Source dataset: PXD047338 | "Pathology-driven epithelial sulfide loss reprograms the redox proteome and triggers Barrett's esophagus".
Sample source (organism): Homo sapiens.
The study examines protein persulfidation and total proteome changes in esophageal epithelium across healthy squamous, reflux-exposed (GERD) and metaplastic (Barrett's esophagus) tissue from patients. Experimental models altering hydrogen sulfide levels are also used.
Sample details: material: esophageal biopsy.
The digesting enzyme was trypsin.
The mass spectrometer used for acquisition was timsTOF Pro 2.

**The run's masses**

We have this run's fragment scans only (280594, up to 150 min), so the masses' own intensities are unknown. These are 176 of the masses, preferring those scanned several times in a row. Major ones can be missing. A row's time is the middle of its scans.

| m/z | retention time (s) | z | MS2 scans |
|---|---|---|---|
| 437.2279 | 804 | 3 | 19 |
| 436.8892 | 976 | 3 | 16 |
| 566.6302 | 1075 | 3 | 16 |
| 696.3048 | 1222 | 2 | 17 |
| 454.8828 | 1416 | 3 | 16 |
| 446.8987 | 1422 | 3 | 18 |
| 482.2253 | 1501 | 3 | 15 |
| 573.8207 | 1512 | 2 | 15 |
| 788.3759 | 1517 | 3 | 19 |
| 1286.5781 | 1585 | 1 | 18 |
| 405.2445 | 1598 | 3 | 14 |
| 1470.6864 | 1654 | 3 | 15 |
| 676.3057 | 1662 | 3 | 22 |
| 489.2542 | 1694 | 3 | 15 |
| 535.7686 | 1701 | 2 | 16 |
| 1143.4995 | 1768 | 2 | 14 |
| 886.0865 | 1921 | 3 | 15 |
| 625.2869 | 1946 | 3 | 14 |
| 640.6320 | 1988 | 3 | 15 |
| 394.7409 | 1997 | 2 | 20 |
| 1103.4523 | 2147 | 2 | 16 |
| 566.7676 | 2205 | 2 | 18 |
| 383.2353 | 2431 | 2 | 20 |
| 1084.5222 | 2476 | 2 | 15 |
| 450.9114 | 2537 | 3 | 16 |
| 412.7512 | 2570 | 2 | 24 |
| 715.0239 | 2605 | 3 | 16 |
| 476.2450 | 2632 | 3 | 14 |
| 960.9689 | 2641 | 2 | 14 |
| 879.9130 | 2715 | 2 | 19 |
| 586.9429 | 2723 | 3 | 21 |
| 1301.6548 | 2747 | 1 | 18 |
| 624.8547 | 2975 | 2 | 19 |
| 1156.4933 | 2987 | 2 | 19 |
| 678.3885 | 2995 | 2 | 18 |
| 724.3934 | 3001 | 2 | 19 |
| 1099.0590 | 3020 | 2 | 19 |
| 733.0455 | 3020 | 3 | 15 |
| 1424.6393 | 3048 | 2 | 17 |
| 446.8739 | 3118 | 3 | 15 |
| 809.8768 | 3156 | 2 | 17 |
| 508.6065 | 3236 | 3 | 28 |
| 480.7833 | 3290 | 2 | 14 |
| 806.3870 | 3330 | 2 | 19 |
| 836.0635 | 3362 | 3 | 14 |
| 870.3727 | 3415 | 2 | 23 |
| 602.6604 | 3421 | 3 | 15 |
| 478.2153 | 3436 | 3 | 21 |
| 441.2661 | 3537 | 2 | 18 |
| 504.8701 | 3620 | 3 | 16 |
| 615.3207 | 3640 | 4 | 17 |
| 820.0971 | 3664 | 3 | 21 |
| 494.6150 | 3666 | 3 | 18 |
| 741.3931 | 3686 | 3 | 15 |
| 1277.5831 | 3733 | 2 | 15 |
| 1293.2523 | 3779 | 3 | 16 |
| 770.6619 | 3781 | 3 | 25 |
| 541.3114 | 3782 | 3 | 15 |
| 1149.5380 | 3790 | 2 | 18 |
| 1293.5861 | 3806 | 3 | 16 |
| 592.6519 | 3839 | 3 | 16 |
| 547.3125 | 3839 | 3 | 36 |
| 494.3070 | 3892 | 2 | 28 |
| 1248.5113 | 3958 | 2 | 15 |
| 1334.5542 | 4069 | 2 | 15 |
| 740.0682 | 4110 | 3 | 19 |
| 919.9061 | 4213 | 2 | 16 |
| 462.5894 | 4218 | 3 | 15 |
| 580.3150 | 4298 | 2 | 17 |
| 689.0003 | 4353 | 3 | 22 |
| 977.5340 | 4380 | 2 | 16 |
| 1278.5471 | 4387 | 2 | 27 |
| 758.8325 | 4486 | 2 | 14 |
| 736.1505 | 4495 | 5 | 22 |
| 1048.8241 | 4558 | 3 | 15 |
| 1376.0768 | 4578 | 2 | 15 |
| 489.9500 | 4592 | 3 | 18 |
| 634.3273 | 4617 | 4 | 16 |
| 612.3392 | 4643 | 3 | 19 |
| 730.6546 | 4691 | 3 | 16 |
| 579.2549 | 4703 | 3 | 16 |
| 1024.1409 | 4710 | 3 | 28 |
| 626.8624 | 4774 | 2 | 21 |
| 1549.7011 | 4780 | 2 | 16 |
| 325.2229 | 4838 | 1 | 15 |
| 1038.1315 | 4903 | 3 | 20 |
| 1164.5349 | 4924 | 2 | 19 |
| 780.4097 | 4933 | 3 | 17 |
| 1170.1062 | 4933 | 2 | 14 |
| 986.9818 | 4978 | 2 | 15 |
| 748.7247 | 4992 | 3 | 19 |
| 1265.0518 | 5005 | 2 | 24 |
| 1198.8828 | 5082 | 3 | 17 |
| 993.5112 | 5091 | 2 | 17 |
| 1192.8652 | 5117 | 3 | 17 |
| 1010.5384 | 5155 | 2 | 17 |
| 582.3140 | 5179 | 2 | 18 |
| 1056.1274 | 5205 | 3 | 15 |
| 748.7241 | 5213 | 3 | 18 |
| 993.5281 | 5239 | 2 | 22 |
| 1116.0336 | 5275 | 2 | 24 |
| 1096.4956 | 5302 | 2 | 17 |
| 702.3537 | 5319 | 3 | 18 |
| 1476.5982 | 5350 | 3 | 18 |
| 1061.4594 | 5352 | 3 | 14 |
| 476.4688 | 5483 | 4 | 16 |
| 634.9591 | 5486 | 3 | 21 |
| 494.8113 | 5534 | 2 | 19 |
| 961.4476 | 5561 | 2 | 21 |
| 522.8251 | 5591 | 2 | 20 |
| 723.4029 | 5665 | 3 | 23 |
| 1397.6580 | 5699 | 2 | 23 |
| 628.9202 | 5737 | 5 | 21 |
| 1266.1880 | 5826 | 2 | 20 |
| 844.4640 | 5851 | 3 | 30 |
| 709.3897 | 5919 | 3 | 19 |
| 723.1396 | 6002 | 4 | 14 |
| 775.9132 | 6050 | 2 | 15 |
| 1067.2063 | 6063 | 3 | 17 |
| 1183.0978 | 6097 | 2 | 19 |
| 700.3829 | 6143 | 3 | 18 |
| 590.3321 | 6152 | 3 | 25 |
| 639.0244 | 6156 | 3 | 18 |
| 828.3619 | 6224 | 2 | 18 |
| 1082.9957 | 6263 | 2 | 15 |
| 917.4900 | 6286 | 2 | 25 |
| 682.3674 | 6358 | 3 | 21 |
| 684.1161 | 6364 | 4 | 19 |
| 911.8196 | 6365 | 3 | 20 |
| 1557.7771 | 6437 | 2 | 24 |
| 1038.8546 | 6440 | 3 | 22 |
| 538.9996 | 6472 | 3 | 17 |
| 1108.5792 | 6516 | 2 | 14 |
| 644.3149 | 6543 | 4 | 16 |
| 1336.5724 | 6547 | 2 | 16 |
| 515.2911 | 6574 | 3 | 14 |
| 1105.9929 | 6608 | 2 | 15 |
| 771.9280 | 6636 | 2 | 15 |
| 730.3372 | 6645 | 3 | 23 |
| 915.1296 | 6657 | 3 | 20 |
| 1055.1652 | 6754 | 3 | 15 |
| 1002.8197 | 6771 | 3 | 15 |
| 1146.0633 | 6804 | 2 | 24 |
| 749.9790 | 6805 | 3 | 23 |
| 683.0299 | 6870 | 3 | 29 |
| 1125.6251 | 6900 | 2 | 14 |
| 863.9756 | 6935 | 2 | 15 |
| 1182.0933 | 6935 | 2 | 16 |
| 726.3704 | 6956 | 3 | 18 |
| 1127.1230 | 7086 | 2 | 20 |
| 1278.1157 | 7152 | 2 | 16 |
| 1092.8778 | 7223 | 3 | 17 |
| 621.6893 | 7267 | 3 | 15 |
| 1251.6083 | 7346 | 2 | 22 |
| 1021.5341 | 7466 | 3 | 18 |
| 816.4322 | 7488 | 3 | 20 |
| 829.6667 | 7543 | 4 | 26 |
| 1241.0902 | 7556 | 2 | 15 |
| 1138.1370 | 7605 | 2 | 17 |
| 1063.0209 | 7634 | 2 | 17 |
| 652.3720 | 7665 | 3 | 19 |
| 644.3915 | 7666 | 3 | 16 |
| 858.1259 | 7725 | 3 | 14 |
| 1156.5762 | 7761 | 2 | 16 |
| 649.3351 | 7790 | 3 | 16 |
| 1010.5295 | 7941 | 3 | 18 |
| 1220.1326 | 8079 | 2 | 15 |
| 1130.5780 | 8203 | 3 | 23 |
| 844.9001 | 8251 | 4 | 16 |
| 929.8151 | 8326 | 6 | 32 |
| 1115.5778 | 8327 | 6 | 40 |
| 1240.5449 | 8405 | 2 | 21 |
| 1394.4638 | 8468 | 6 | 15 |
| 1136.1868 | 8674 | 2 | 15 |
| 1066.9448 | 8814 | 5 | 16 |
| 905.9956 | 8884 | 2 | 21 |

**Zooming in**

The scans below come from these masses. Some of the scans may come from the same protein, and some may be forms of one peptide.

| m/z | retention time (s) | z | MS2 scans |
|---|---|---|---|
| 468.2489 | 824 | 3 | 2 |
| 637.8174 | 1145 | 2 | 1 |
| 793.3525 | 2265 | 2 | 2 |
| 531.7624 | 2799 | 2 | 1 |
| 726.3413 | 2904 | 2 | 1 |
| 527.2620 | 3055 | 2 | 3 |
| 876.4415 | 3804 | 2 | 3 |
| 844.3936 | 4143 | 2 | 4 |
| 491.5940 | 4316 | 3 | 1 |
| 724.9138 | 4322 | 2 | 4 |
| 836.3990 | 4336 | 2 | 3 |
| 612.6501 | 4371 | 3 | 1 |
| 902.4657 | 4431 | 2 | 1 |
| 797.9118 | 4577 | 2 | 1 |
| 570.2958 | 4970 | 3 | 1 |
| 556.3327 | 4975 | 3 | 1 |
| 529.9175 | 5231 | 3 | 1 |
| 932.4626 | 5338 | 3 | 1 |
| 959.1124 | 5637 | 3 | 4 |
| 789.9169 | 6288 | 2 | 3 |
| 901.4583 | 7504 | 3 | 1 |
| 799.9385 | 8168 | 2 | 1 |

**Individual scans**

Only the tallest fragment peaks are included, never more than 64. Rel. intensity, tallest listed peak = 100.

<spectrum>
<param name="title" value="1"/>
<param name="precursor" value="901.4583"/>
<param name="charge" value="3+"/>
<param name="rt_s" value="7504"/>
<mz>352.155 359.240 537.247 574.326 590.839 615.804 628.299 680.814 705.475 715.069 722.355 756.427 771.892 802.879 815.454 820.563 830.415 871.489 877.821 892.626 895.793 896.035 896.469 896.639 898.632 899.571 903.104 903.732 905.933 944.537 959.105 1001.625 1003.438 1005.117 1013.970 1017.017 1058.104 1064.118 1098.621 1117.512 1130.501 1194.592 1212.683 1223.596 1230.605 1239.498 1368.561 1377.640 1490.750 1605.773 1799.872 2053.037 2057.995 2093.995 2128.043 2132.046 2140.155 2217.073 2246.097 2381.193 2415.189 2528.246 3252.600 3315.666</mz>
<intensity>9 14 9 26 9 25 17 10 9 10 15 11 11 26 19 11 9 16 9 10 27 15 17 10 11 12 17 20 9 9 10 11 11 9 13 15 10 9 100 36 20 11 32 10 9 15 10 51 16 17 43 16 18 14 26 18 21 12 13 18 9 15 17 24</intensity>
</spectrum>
Peptide candidates: {"NREEVIFDNLM[+15.9949]LNPVSQLSQAIR": "90%"}
Labelled peaks: 359.240 y3 | 574.326 y5 | 615.804 b10 2+ | 628.299 b5 | 680.814 b11-NH3 2+ | 802.879 b13 2+ | 815.454 y7 | 895.793 parent-NH3 3+ | 1098.621 y10 | 1117.512 b9 | 1212.683 y11 | 1230.605 b10 | 1377.640 b11 | 1490.750 b12 | 2415.189 b21 | 2528.246 b22

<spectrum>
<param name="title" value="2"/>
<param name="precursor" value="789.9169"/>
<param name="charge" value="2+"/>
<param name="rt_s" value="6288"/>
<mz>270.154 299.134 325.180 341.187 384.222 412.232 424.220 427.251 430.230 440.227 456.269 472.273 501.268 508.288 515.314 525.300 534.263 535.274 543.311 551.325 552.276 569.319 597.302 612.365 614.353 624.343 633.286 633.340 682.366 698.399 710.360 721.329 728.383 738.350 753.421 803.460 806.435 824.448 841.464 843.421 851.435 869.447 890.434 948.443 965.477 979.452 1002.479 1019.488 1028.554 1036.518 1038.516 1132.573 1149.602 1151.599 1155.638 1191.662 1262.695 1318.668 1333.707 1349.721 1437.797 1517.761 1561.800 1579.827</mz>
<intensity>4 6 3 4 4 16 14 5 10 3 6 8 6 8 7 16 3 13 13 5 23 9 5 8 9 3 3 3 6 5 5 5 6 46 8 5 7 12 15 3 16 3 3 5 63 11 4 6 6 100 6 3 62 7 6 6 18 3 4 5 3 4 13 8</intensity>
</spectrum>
Peptide candidates: {"AASSLLANLWQYNK": "99%"}
Labelled peaks: 299.134 b4-H2O | 424.220 y3 | 430.230 b5 | 515.314 a6 | 525.300 b6-H2O | 534.263 y4-H2O | 543.311 b6 | 552.276 y4 | 614.353 b7 | 710.360 y12-NH3 2+ | 721.329 y5-NH3 | 728.383 b8 | 738.350 y5 | 824.448 b9-NH3 | 841.464 b9 | 851.435 y6 | 948.443 y7-NH3 | 965.477 y7 | 1019.488 y8-NH3 | 1036.518 y8 | 1132.573 y9-NH3 | 1149.602 y9 | 1155.638 b11 | 1262.695 y10 | 1318.668 b12 | 1349.721 y11

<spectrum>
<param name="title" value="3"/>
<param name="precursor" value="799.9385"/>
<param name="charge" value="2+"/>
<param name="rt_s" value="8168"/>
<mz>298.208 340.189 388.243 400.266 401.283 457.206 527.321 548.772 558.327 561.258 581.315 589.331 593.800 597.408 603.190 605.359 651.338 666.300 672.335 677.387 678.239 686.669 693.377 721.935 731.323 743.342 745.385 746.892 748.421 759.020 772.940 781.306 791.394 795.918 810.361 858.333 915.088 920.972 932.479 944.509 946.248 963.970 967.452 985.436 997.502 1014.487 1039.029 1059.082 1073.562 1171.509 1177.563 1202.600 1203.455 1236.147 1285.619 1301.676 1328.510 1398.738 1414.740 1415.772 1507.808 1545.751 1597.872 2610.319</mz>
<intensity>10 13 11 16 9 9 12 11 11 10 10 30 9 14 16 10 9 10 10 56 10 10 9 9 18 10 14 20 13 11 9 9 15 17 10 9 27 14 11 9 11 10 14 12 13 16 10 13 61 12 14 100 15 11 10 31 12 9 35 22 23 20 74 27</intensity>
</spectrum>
Peptide candidates: {"LALVEEN[-17.0265]GIFELLR": "70%"}
Labelled peaks: 298.208 b3 | 401.283 y3 | 651.338 y11 2+ | 677.387 y5 | 791.394 b8-H2O | 944.509 y8 | 1073.562 y9 | 1202.600 y10 | 1301.676 y11 | 1414.740 y12

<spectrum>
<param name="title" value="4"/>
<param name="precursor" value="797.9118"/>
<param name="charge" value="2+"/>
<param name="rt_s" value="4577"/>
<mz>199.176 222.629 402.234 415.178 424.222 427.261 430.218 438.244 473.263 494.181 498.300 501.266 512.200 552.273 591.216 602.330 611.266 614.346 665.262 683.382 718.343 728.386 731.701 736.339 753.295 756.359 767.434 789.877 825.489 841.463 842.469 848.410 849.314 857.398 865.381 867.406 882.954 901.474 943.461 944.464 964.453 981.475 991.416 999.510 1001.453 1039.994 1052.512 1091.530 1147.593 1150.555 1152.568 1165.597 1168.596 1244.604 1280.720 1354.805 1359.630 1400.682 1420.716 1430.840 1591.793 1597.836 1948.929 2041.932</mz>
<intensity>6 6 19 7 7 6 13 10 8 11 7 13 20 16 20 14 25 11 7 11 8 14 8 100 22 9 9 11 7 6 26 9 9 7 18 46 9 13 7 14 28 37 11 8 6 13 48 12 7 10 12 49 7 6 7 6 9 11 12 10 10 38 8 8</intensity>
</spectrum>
Relative to scan 2, the neutral mass is about 15.99 Da heavier. Recurring here: that scan's b7, b8, b9, y3 and y4. Shifted by that mass: that scan's y7 to 981.475, y8 to 1052.512, y9 to 1165.597.
Peptide candidates: {"AASSLLANLW[+15.9949]QYNK": "90%"}
Labelled peaks: 424.222 y3 | 552.273 y4 | 614.346 b7 | 728.386 b8 | 841.463 b9 | 964.453 y7-NH3 | 981.475 y7 | 1052.512 y8 | 1165.597 y9

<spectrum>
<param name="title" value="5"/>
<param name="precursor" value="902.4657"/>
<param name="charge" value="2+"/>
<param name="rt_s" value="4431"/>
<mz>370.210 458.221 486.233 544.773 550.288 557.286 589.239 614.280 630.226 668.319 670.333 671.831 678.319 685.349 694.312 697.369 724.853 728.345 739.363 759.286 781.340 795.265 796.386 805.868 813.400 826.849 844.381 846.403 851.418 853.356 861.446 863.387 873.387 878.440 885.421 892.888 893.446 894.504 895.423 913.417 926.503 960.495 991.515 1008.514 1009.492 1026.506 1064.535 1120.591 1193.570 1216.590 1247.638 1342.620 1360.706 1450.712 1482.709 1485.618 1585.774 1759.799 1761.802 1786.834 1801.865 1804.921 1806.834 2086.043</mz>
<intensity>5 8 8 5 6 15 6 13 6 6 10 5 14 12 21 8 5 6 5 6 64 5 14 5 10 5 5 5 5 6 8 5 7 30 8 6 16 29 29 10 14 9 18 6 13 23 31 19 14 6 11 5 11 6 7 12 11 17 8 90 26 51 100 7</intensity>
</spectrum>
Peptide candidates: {"QTDVLQQLSIQM[+15.9949]ANAK": "90%"}
Labelled peaks: 557.286 b5 | 668.319 b6-NH3 | 678.319 y6 | 685.349 b6 | 796.386 b7-NH3 | 813.400 b7 | 878.440 y8 | 893.446 parent-H2O 2+ | 926.503 b8 | 991.515 y9 | 1247.638 y11 | 1360.706 y12

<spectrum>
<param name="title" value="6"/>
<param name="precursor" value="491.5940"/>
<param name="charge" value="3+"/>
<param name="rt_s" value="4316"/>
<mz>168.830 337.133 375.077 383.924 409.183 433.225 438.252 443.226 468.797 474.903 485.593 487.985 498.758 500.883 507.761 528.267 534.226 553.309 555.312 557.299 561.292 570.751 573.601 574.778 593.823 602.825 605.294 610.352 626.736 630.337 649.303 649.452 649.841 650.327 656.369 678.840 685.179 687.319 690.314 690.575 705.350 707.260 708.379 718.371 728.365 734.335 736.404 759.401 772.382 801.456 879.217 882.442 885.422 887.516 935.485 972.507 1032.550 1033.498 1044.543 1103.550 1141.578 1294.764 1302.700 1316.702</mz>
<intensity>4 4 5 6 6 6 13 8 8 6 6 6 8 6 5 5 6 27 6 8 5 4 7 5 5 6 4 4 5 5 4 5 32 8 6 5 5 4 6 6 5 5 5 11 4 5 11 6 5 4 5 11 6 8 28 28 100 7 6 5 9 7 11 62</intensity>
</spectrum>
Peptide candidates: none found

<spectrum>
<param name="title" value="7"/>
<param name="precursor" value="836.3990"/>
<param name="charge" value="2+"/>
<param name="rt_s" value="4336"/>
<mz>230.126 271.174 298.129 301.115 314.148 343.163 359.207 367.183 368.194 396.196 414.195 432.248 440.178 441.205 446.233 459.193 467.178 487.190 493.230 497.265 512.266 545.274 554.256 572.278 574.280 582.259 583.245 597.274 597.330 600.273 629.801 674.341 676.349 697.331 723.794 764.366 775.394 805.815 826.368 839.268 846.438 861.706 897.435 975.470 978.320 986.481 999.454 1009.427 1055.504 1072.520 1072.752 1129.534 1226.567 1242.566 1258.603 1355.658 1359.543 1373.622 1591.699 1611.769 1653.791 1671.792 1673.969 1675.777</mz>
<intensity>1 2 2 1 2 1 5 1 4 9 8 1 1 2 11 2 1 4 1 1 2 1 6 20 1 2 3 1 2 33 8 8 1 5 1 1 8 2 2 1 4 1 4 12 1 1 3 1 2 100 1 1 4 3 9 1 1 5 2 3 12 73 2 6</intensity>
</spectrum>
Peptide candidates: {"AGGLDWPEATEVSPSR": "99%"}
Labelled peaks: 359.207 y3 | 414.195 b5 | 446.233 y4 | 572.278 a6 | 582.259 b6-H2O | 600.273 b6 | 629.801 y11 2+ | 674.341 y6 | 697.331 b7 | 775.394 y7 | 826.368 b8 | 846.438 y8 | 975.470 y9 | 1055.504 y10-NH3 | 1072.520 y10 | 1226.567 b12 | 1258.603 y11 | 1373.622 y12 | 1671.792 parent

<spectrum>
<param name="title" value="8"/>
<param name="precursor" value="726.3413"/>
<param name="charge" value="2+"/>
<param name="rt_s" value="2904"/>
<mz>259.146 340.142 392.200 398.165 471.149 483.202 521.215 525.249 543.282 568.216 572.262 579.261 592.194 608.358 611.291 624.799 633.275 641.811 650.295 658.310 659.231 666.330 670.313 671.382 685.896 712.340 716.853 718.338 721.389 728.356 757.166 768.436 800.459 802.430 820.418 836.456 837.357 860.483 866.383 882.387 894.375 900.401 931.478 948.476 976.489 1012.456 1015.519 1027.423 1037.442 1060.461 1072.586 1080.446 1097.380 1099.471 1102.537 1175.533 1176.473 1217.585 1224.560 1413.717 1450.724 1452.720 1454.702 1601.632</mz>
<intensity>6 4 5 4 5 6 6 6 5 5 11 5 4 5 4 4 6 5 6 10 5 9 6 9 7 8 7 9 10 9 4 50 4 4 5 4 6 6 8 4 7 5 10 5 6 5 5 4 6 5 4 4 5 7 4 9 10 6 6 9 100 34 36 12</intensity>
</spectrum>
Peptide candidates: {"LYDEM[+31.9898]PPSALQR": "40%"}
Labelled peaks: 259.146 b2-H2O | 579.261 y10-H2O 2+ | 671.382 y6 | 768.436 y7 | 1175.533 y10

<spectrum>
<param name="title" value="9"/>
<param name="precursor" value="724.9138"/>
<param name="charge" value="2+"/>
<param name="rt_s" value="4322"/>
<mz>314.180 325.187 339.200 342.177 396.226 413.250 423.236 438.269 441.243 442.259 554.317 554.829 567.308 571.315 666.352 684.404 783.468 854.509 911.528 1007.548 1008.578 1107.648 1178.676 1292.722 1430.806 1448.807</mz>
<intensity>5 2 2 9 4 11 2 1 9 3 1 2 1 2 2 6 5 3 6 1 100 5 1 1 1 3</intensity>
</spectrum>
Peptide candidates: {"GVGGAVPGAVLEPVAR": "99%"}
Labelled peaks: 314.180 a5 | 325.187 GAVP internal | 342.177 b5 | 413.250 a6 | 423.236 b6-H2O | 438.269 PGAVL internal | 441.243 b6 | 567.308 PGAVLE internal | 571.315 y5 | 666.352 b9 | 684.404 y6 | 783.468 y7 | 854.509 y8 | 911.528 y9 | 1007.548 b12 | 1008.578 y10 | 1107.648 y11 | 1178.676 y12 | 1292.722 y14 | 1448.807 parent

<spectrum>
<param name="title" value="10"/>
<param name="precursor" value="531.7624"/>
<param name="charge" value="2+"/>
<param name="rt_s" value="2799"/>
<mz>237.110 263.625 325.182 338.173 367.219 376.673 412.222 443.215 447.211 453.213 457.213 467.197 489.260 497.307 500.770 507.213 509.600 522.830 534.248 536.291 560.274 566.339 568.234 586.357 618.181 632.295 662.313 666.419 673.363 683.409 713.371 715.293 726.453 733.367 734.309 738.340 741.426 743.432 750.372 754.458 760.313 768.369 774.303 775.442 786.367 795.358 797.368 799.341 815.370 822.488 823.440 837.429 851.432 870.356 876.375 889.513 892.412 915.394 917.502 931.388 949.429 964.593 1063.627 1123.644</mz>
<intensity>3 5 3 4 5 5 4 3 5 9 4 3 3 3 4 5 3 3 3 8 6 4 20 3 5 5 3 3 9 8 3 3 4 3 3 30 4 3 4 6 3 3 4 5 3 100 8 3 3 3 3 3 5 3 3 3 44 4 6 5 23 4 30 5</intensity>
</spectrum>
Peptide candidates: {"LGPGGLDDRY": "99%"}
Labelled peaks: 325.182 b4 | 453.213 y3 | 568.234 y4 | 738.340 y6 | 795.358 y7 | 892.412 y8 | 949.429 y9

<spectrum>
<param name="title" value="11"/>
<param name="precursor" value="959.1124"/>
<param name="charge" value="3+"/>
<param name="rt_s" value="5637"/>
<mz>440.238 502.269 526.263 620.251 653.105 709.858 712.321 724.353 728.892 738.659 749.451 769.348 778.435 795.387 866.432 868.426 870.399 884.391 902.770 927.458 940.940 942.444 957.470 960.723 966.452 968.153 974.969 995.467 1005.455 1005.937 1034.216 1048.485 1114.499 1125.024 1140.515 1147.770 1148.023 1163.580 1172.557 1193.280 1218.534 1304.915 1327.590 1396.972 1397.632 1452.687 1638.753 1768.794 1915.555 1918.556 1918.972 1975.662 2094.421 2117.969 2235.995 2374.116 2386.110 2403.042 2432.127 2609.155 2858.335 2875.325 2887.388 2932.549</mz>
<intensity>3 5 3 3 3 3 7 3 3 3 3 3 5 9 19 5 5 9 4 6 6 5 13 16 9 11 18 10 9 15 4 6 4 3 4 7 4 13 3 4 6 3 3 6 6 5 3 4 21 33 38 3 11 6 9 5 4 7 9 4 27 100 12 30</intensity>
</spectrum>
Peptide candidates: {"LGPGGLDDRY[+79.9663]SLVSEQLEPAATSTYR": "40%", "LGPGGLDDRYS[+79.9663]LVSEQLEPAATSTYR": "15%"}
The peaks do not settle the modification site.
Labelled peaks (first sequence): 526.263 y4 | 712.321 b13 2+ | 866.432 y8 | 884.391 b16 2+ | 940.940 b17 2+ | 995.467 y9 | 1005.455 b18 2+ | 1125.024 b21 2+ | 1452.687 y13 | 2875.325 parent

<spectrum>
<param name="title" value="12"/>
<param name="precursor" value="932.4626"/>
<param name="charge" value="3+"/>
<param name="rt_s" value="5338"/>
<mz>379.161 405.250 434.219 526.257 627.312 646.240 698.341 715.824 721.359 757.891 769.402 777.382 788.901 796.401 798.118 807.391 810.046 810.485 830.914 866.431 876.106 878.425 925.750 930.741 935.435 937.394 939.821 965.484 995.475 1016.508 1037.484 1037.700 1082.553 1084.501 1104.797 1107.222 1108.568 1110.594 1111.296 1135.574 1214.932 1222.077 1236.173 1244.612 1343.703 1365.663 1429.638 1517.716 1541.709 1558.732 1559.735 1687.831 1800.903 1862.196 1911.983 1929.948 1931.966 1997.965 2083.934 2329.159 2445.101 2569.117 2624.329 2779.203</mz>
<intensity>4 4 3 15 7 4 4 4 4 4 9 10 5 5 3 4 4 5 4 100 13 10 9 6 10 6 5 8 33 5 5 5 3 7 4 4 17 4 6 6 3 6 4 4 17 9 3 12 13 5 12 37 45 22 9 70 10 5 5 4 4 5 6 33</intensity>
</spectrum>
Peptide candidates: {"LGPGGLDDRYSLVSEQLEPAATSTYR": "90%"}
Labelled peaks: 526.257 y4 | 627.312 y5 | 698.341 y6 | 866.431 y8 | 965.484 b18 2+ | 995.475 y9 | 1108.568 y10 | 1135.574 b22 2+ | 1244.612 b12 | 1343.703 b13 | 1365.663 y12 | 1687.831 b16 | 1800.903 b17 | 1929.948 b18

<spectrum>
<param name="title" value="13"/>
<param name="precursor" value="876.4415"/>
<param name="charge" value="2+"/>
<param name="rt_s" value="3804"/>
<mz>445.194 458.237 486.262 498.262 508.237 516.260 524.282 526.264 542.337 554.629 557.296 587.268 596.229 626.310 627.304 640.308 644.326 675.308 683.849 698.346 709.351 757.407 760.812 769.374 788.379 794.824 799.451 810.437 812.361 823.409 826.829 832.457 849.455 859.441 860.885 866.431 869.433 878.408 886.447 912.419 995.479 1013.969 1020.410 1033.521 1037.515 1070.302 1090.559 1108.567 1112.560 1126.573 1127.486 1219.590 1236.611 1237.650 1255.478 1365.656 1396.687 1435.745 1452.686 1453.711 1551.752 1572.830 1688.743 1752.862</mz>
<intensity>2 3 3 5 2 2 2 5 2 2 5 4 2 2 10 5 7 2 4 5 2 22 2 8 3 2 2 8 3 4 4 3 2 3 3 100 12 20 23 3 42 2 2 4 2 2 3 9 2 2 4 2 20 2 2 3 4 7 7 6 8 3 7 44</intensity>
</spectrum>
Against scan 12, this peptide measures about 1043.50 Da lighter. Recurring here: scan 12's y4, y5, y6, y8, y9, y10 and y12. Moved by the same mass: scan 12's b16 to 644.326 (b6 here), b17 to 757.407 (b7 here), b18 to 886.447 (b8 here).
Peptide candidates: {"SLVSEQLEPAATSTYR": "99%"}
Labelled peaks: 498.262 b5-H2O | 516.260 b5 | 526.264 y4 | 626.310 b6-H2O | 627.304 y5 | 644.326 b6 | 698.346 y6 | 757.407 b7 | 769.374 y7 | 866.431 y8 | 869.433 b8-NH3 | 886.447 b8 | 995.479 y9 | 1037.515 b10-NH3 | 1090.559 y10-H2O | 1108.567 y10 | 1219.590 y11-NH3 | 1236.611 y11 | 1365.656 y12 | 1396.687 b14-H2O | 1452.686 y13 | 1551.752 y14

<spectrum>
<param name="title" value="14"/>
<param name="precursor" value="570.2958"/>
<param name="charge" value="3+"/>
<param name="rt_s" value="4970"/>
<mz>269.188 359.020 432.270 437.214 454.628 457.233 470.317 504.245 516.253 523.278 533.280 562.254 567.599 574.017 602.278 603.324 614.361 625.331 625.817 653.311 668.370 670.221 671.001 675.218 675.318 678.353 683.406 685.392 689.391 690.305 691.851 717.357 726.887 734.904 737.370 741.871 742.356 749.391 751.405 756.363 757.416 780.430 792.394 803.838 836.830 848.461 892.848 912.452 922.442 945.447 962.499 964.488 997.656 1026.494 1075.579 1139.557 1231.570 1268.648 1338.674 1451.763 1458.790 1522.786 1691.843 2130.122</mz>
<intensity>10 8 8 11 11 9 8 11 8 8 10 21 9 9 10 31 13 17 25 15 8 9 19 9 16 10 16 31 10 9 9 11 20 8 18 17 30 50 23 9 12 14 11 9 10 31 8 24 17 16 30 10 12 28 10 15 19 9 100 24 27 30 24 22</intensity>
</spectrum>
Peptide candidates: {"WAIAQLNYADM[+15.9949]LKR": "99%"}
Labelled peaks: 504.245 DM[+15.9949]LK internal | 678.353 y5 | 685.392 y6-CH4SO | 749.391 y6 | 912.452 y7 | 962.499 y8-CH4SO | 1026.494 y8 | 1075.579 y9-CH4SO | 1338.674 y11 | 1451.763 y12 | 1458.790 y13-CH4SO | 1522.786 y13

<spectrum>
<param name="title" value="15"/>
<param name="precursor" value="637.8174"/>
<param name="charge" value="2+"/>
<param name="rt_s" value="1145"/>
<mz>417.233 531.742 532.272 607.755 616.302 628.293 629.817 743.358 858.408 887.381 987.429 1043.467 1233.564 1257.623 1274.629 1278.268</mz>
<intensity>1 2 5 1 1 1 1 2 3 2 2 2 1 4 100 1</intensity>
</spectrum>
Peptide candidates: {"TLREQDDELR": "90%"}
Labelled peaks: 532.272 y4 | 743.358 b6 | 858.408 b7 | 887.381 y7-NH3 | 987.429 b8 | 1043.467 y8-NH3 | 1274.629 parent

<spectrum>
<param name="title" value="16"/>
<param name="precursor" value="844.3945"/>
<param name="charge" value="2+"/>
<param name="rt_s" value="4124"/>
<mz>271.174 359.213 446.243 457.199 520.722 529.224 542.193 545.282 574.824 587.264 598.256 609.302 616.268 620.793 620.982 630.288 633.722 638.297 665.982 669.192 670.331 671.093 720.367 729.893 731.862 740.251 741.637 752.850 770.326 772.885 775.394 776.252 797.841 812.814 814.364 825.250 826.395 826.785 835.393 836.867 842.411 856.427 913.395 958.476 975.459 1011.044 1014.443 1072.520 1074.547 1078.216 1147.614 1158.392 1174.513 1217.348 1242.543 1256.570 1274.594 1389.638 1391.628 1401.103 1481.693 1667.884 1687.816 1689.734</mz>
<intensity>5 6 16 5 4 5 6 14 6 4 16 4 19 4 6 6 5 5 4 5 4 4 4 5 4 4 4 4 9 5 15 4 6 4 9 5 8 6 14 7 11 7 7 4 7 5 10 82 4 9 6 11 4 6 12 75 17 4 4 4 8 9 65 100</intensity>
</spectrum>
Peptide candidates: {"AGGLDW[+15.9949]PEATEVSPSR": "40%"}
Labelled peaks: 446.243 y4 | 598.256 b6-H2O | 616.268 b6 | 775.394 y7 | 835.393 parent-H2O 2+ | 913.395 b9 | 975.459 y9 | 1014.443 b10 | 1072.520 y10 | 1242.543 b12 | 1256.570 y11-H2O | 1274.594 y11 | 1389.638 y12

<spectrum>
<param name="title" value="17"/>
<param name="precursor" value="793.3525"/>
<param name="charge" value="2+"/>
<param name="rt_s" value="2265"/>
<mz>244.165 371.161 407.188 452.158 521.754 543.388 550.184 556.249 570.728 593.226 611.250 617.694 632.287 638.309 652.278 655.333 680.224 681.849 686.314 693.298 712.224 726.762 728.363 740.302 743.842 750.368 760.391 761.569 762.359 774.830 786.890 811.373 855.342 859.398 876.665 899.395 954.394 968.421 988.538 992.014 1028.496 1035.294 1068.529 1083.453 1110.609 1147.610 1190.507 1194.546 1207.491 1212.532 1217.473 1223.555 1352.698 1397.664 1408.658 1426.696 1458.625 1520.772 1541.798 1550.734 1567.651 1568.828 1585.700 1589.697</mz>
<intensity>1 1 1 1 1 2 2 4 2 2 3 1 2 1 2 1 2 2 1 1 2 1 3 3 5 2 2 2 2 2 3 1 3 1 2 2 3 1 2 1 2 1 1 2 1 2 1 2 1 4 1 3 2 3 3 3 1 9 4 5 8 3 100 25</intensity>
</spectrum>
Peptide candidates: {"NM[+15.9949]IKEVDEDFDSK": "90%"}
Labelled peaks: 740.302 y6 | 855.342 y7 | 954.394 y8 | 1083.453 y9 | 1585.700 parent

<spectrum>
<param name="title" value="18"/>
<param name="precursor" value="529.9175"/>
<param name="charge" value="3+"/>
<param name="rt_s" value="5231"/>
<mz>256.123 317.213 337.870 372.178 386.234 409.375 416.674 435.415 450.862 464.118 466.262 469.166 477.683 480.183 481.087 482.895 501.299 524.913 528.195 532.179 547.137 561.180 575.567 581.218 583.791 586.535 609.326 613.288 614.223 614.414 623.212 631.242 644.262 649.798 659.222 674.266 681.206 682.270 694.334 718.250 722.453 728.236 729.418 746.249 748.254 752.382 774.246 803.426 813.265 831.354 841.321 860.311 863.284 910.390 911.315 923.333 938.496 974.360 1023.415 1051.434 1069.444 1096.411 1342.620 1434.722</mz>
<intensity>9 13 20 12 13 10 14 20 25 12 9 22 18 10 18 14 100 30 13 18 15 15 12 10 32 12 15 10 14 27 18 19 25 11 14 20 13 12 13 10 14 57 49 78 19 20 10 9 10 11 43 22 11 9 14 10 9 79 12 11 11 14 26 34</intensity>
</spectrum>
Peptide candidates: {"LSSGFDDIDLPSAVK and an aluminium ion in place of three protons (+23.958 Da), position not fixed by the fragments": "40%"}
Labelled peaks: 317.213 y3 | 386.234 y4-H2O | 501.299 y5 | 613.288 y11-H2O 2+ | 631.242 b6 | 728.236 b7-H2O | 729.418 y7 | 746.249 b7 | 841.321 b8-H2O | 974.360 b9 | 1069.444 b10-H2O

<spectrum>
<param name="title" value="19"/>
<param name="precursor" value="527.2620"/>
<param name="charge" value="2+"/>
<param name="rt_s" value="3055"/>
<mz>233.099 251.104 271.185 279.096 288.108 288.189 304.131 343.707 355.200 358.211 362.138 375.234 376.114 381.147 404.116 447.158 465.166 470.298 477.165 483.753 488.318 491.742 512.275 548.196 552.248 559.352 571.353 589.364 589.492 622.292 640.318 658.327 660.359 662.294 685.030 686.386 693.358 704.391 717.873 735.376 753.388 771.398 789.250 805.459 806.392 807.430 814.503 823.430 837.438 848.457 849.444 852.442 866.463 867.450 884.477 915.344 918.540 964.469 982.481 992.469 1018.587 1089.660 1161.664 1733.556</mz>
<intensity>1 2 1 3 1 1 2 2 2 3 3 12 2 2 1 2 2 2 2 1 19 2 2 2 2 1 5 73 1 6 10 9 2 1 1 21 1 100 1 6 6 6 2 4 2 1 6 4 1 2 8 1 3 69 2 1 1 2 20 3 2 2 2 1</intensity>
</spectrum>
Peptide candidates: {"ADYDTLSLR": "99%"}
Labelled peaks: 251.104 DY-CO internal | 279.096 DY internal | 358.211 y3-NH3 | 375.234 y3 | 488.318 y4 | 491.742 y8 2+ | 548.196 b5-H2O | 571.353 y5-H2O | 589.364 y5 | 686.386 y6-H2O | 704.391 y6 | 849.444 y7-H2O | 867.450 y7 | 964.469 y8-H2O | 982.481 y8

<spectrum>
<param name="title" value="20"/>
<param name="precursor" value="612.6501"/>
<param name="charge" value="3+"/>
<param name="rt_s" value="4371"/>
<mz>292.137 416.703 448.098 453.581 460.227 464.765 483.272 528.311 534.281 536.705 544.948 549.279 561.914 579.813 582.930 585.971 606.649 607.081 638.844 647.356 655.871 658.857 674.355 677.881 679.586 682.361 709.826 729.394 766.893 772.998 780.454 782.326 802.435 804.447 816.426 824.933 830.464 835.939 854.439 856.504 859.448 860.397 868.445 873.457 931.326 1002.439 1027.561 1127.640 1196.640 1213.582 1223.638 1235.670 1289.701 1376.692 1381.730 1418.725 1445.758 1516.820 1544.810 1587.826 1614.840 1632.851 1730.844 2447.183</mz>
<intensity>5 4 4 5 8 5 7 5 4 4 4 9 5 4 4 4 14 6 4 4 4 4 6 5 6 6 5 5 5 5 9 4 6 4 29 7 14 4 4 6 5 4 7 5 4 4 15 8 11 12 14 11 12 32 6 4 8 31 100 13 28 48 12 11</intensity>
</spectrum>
Peptide candidates: {"TSGFRPIAKPAYSPASW": "80%"}
Labelled peaks: 460.227 y4 | 528.311 b10 2+ | 549.279 b5 | 606.649 parent-H2O 3+ | 816.426 b16 2+ | 830.464 b8 | 859.448 y16-NH3 2+ | 860.397 y8-H2O | 1289.701 b12 | 1516.820 a15 | 1544.810 b15 | 1614.840 b16-NH3

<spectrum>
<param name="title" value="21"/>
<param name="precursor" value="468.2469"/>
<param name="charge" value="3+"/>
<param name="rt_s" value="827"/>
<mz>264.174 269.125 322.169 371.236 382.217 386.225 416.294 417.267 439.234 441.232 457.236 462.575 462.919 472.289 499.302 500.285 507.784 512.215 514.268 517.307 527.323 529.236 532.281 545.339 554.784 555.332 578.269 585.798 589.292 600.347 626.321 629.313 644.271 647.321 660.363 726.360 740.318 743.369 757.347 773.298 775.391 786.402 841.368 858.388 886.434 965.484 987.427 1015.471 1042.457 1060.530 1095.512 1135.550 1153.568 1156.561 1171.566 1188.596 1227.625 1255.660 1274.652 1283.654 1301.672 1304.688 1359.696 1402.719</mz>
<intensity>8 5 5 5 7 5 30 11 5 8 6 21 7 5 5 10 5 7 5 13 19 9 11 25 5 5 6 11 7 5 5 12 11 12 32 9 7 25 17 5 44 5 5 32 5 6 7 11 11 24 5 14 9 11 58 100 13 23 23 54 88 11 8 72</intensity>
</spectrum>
Compared with scan 15, this peptide measures about 128.10 Da heavier. Recurring here: that scan's b6, b7 and b8. Shifted by that mass: scan 15's y4 to 660.363 (y5 here).
Peptide candidates: {"TLREQDDELRK": "99%"}
Labelled peaks: 322.169 y5-NH3 2+ | 371.236 b3 | 416.294 y3 | 462.575 parent-NH3 3+ | 500.285 b4 | 527.323 y4-H2O | 529.236 REQD internal | 545.339 y4 | 585.798 y9-H2O 2+ | 660.363 y5 | 743.369 b6 | 775.391 y6 | 841.368 b7-NH3 | 858.388 b7 | 886.434 y7-NH3 | 987.427 b8 | 1015.471 y8-NH3 | 1171.566 y9-NH3 | 1188.596 y9 | 1283.654 y10-H2O | 1301.672 y10 | 1402.719 parent

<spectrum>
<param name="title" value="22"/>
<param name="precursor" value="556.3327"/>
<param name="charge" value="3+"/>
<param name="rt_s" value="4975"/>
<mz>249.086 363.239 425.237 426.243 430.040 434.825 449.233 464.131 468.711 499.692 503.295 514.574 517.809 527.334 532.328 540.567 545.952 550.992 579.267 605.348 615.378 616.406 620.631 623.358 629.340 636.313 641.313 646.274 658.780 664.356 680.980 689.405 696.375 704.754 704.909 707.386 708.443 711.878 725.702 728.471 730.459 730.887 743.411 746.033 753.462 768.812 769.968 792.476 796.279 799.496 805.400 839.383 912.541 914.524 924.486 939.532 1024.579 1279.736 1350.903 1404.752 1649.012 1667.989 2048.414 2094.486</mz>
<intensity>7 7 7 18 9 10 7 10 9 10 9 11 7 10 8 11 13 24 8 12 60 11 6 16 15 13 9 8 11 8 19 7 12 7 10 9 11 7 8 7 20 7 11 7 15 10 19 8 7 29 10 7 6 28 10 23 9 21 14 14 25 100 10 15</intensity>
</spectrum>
Peptide candidates: {"KLRQNLDALLNQLK": "90%"}
Labelled peaks: 426.243 b7-NH3 2+ | 517.809 b9-H2O 2+ | 615.378 y5 | 623.358 b5-NH3 | 728.471 y6 | 753.462 b6 | 799.496 y7 | 914.524 y8 | 939.532 b8 | 1279.736 b11

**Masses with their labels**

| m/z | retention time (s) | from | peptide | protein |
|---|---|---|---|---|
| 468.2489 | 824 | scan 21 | TLREQDDELRK | PKP3 |
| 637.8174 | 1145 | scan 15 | TLREQDDELR | PKP3 |
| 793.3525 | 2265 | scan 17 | NM[+15.9949]IKEVDEDFDSK | EFHD2 |
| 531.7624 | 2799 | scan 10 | LGPGGLDDRY | PKP3 |
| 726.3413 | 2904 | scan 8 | LYDEM[+31.9898]PPSALQR (only a guess) | PKP3, if the peptide is right |
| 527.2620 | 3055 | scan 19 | ADYDTLSLR | PKP3 |
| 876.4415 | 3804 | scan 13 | SLVSEQLEPAATSTYR | PKP3 |
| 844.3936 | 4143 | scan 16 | AGGLDW[+15.9949]PEATEVSPSR (only a guess) | PKP3, if the peptide is right |
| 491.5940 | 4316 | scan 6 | no label | - |
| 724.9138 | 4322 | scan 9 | GVGGAVPGAVLEPVAR | PKP3 |
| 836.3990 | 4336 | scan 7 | AGGLDWPEATEVSPSR | PKP3 |
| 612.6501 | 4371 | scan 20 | TSGFRPIAKPAYSPASW (uncertain) | PKP3, if the peptide is right |
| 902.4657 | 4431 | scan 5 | QTDVLQQLSIQM[+15.9949]ANAK | DYNC1H1 |
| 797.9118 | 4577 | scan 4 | AASSLLANLW[+15.9949]QYNK | PKP3 |
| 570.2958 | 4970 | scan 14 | WAIAQLNYADM[+15.9949]LKR | DYNC1H1 |
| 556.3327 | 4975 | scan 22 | KLRQNLDALLNQLK | DYNC1H1 |
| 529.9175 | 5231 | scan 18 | LSSGFDDIDLPSAVK with an aluminium ion in place of three protons (+23.958 Da) (unlocalised) (only a guess) | PKP3, if the peptide is right |
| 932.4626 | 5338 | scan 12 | LGPGGLDDRYSLVSEQLEPAATSTYR | PKP3 |
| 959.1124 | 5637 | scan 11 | LGPGGLDDRY[+79.9663]SLVSEQLEPAATSTYR (only a guess) | PKP3, if the peptide is right |
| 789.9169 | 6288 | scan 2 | AASSLLANLWQYNK | PKP3 |
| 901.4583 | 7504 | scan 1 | NREEVIFDNLM[+15.9949]LNPVSQLSQAIR | CEP170B |
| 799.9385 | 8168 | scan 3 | LALVEEN[-17.0265]GIFELLR (uncertain) | PKP3, if the peptide is right |

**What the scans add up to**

- Scans 2, 4, 7, 9, 10, 12, 13, 15, 19 and 21: 9 peptides of Plakophilin-3 (PKP3, Q9Y446). These scans cover residues 174-182, 186-211, 226-241, 262-277, 411-421 and 766-779 of its 797 residues. Scans 3, 8, 11, 16, 18 and 20 may belong here too.
- Scans 5, 14 and 22: 3 peptides of Cytoplasmic dynein 1 heavy chain 1 (DYNC1H1, Q14204). These scans cover residues 1358-1371, 1850-1865 and 3395-3408 of its 4646 residues.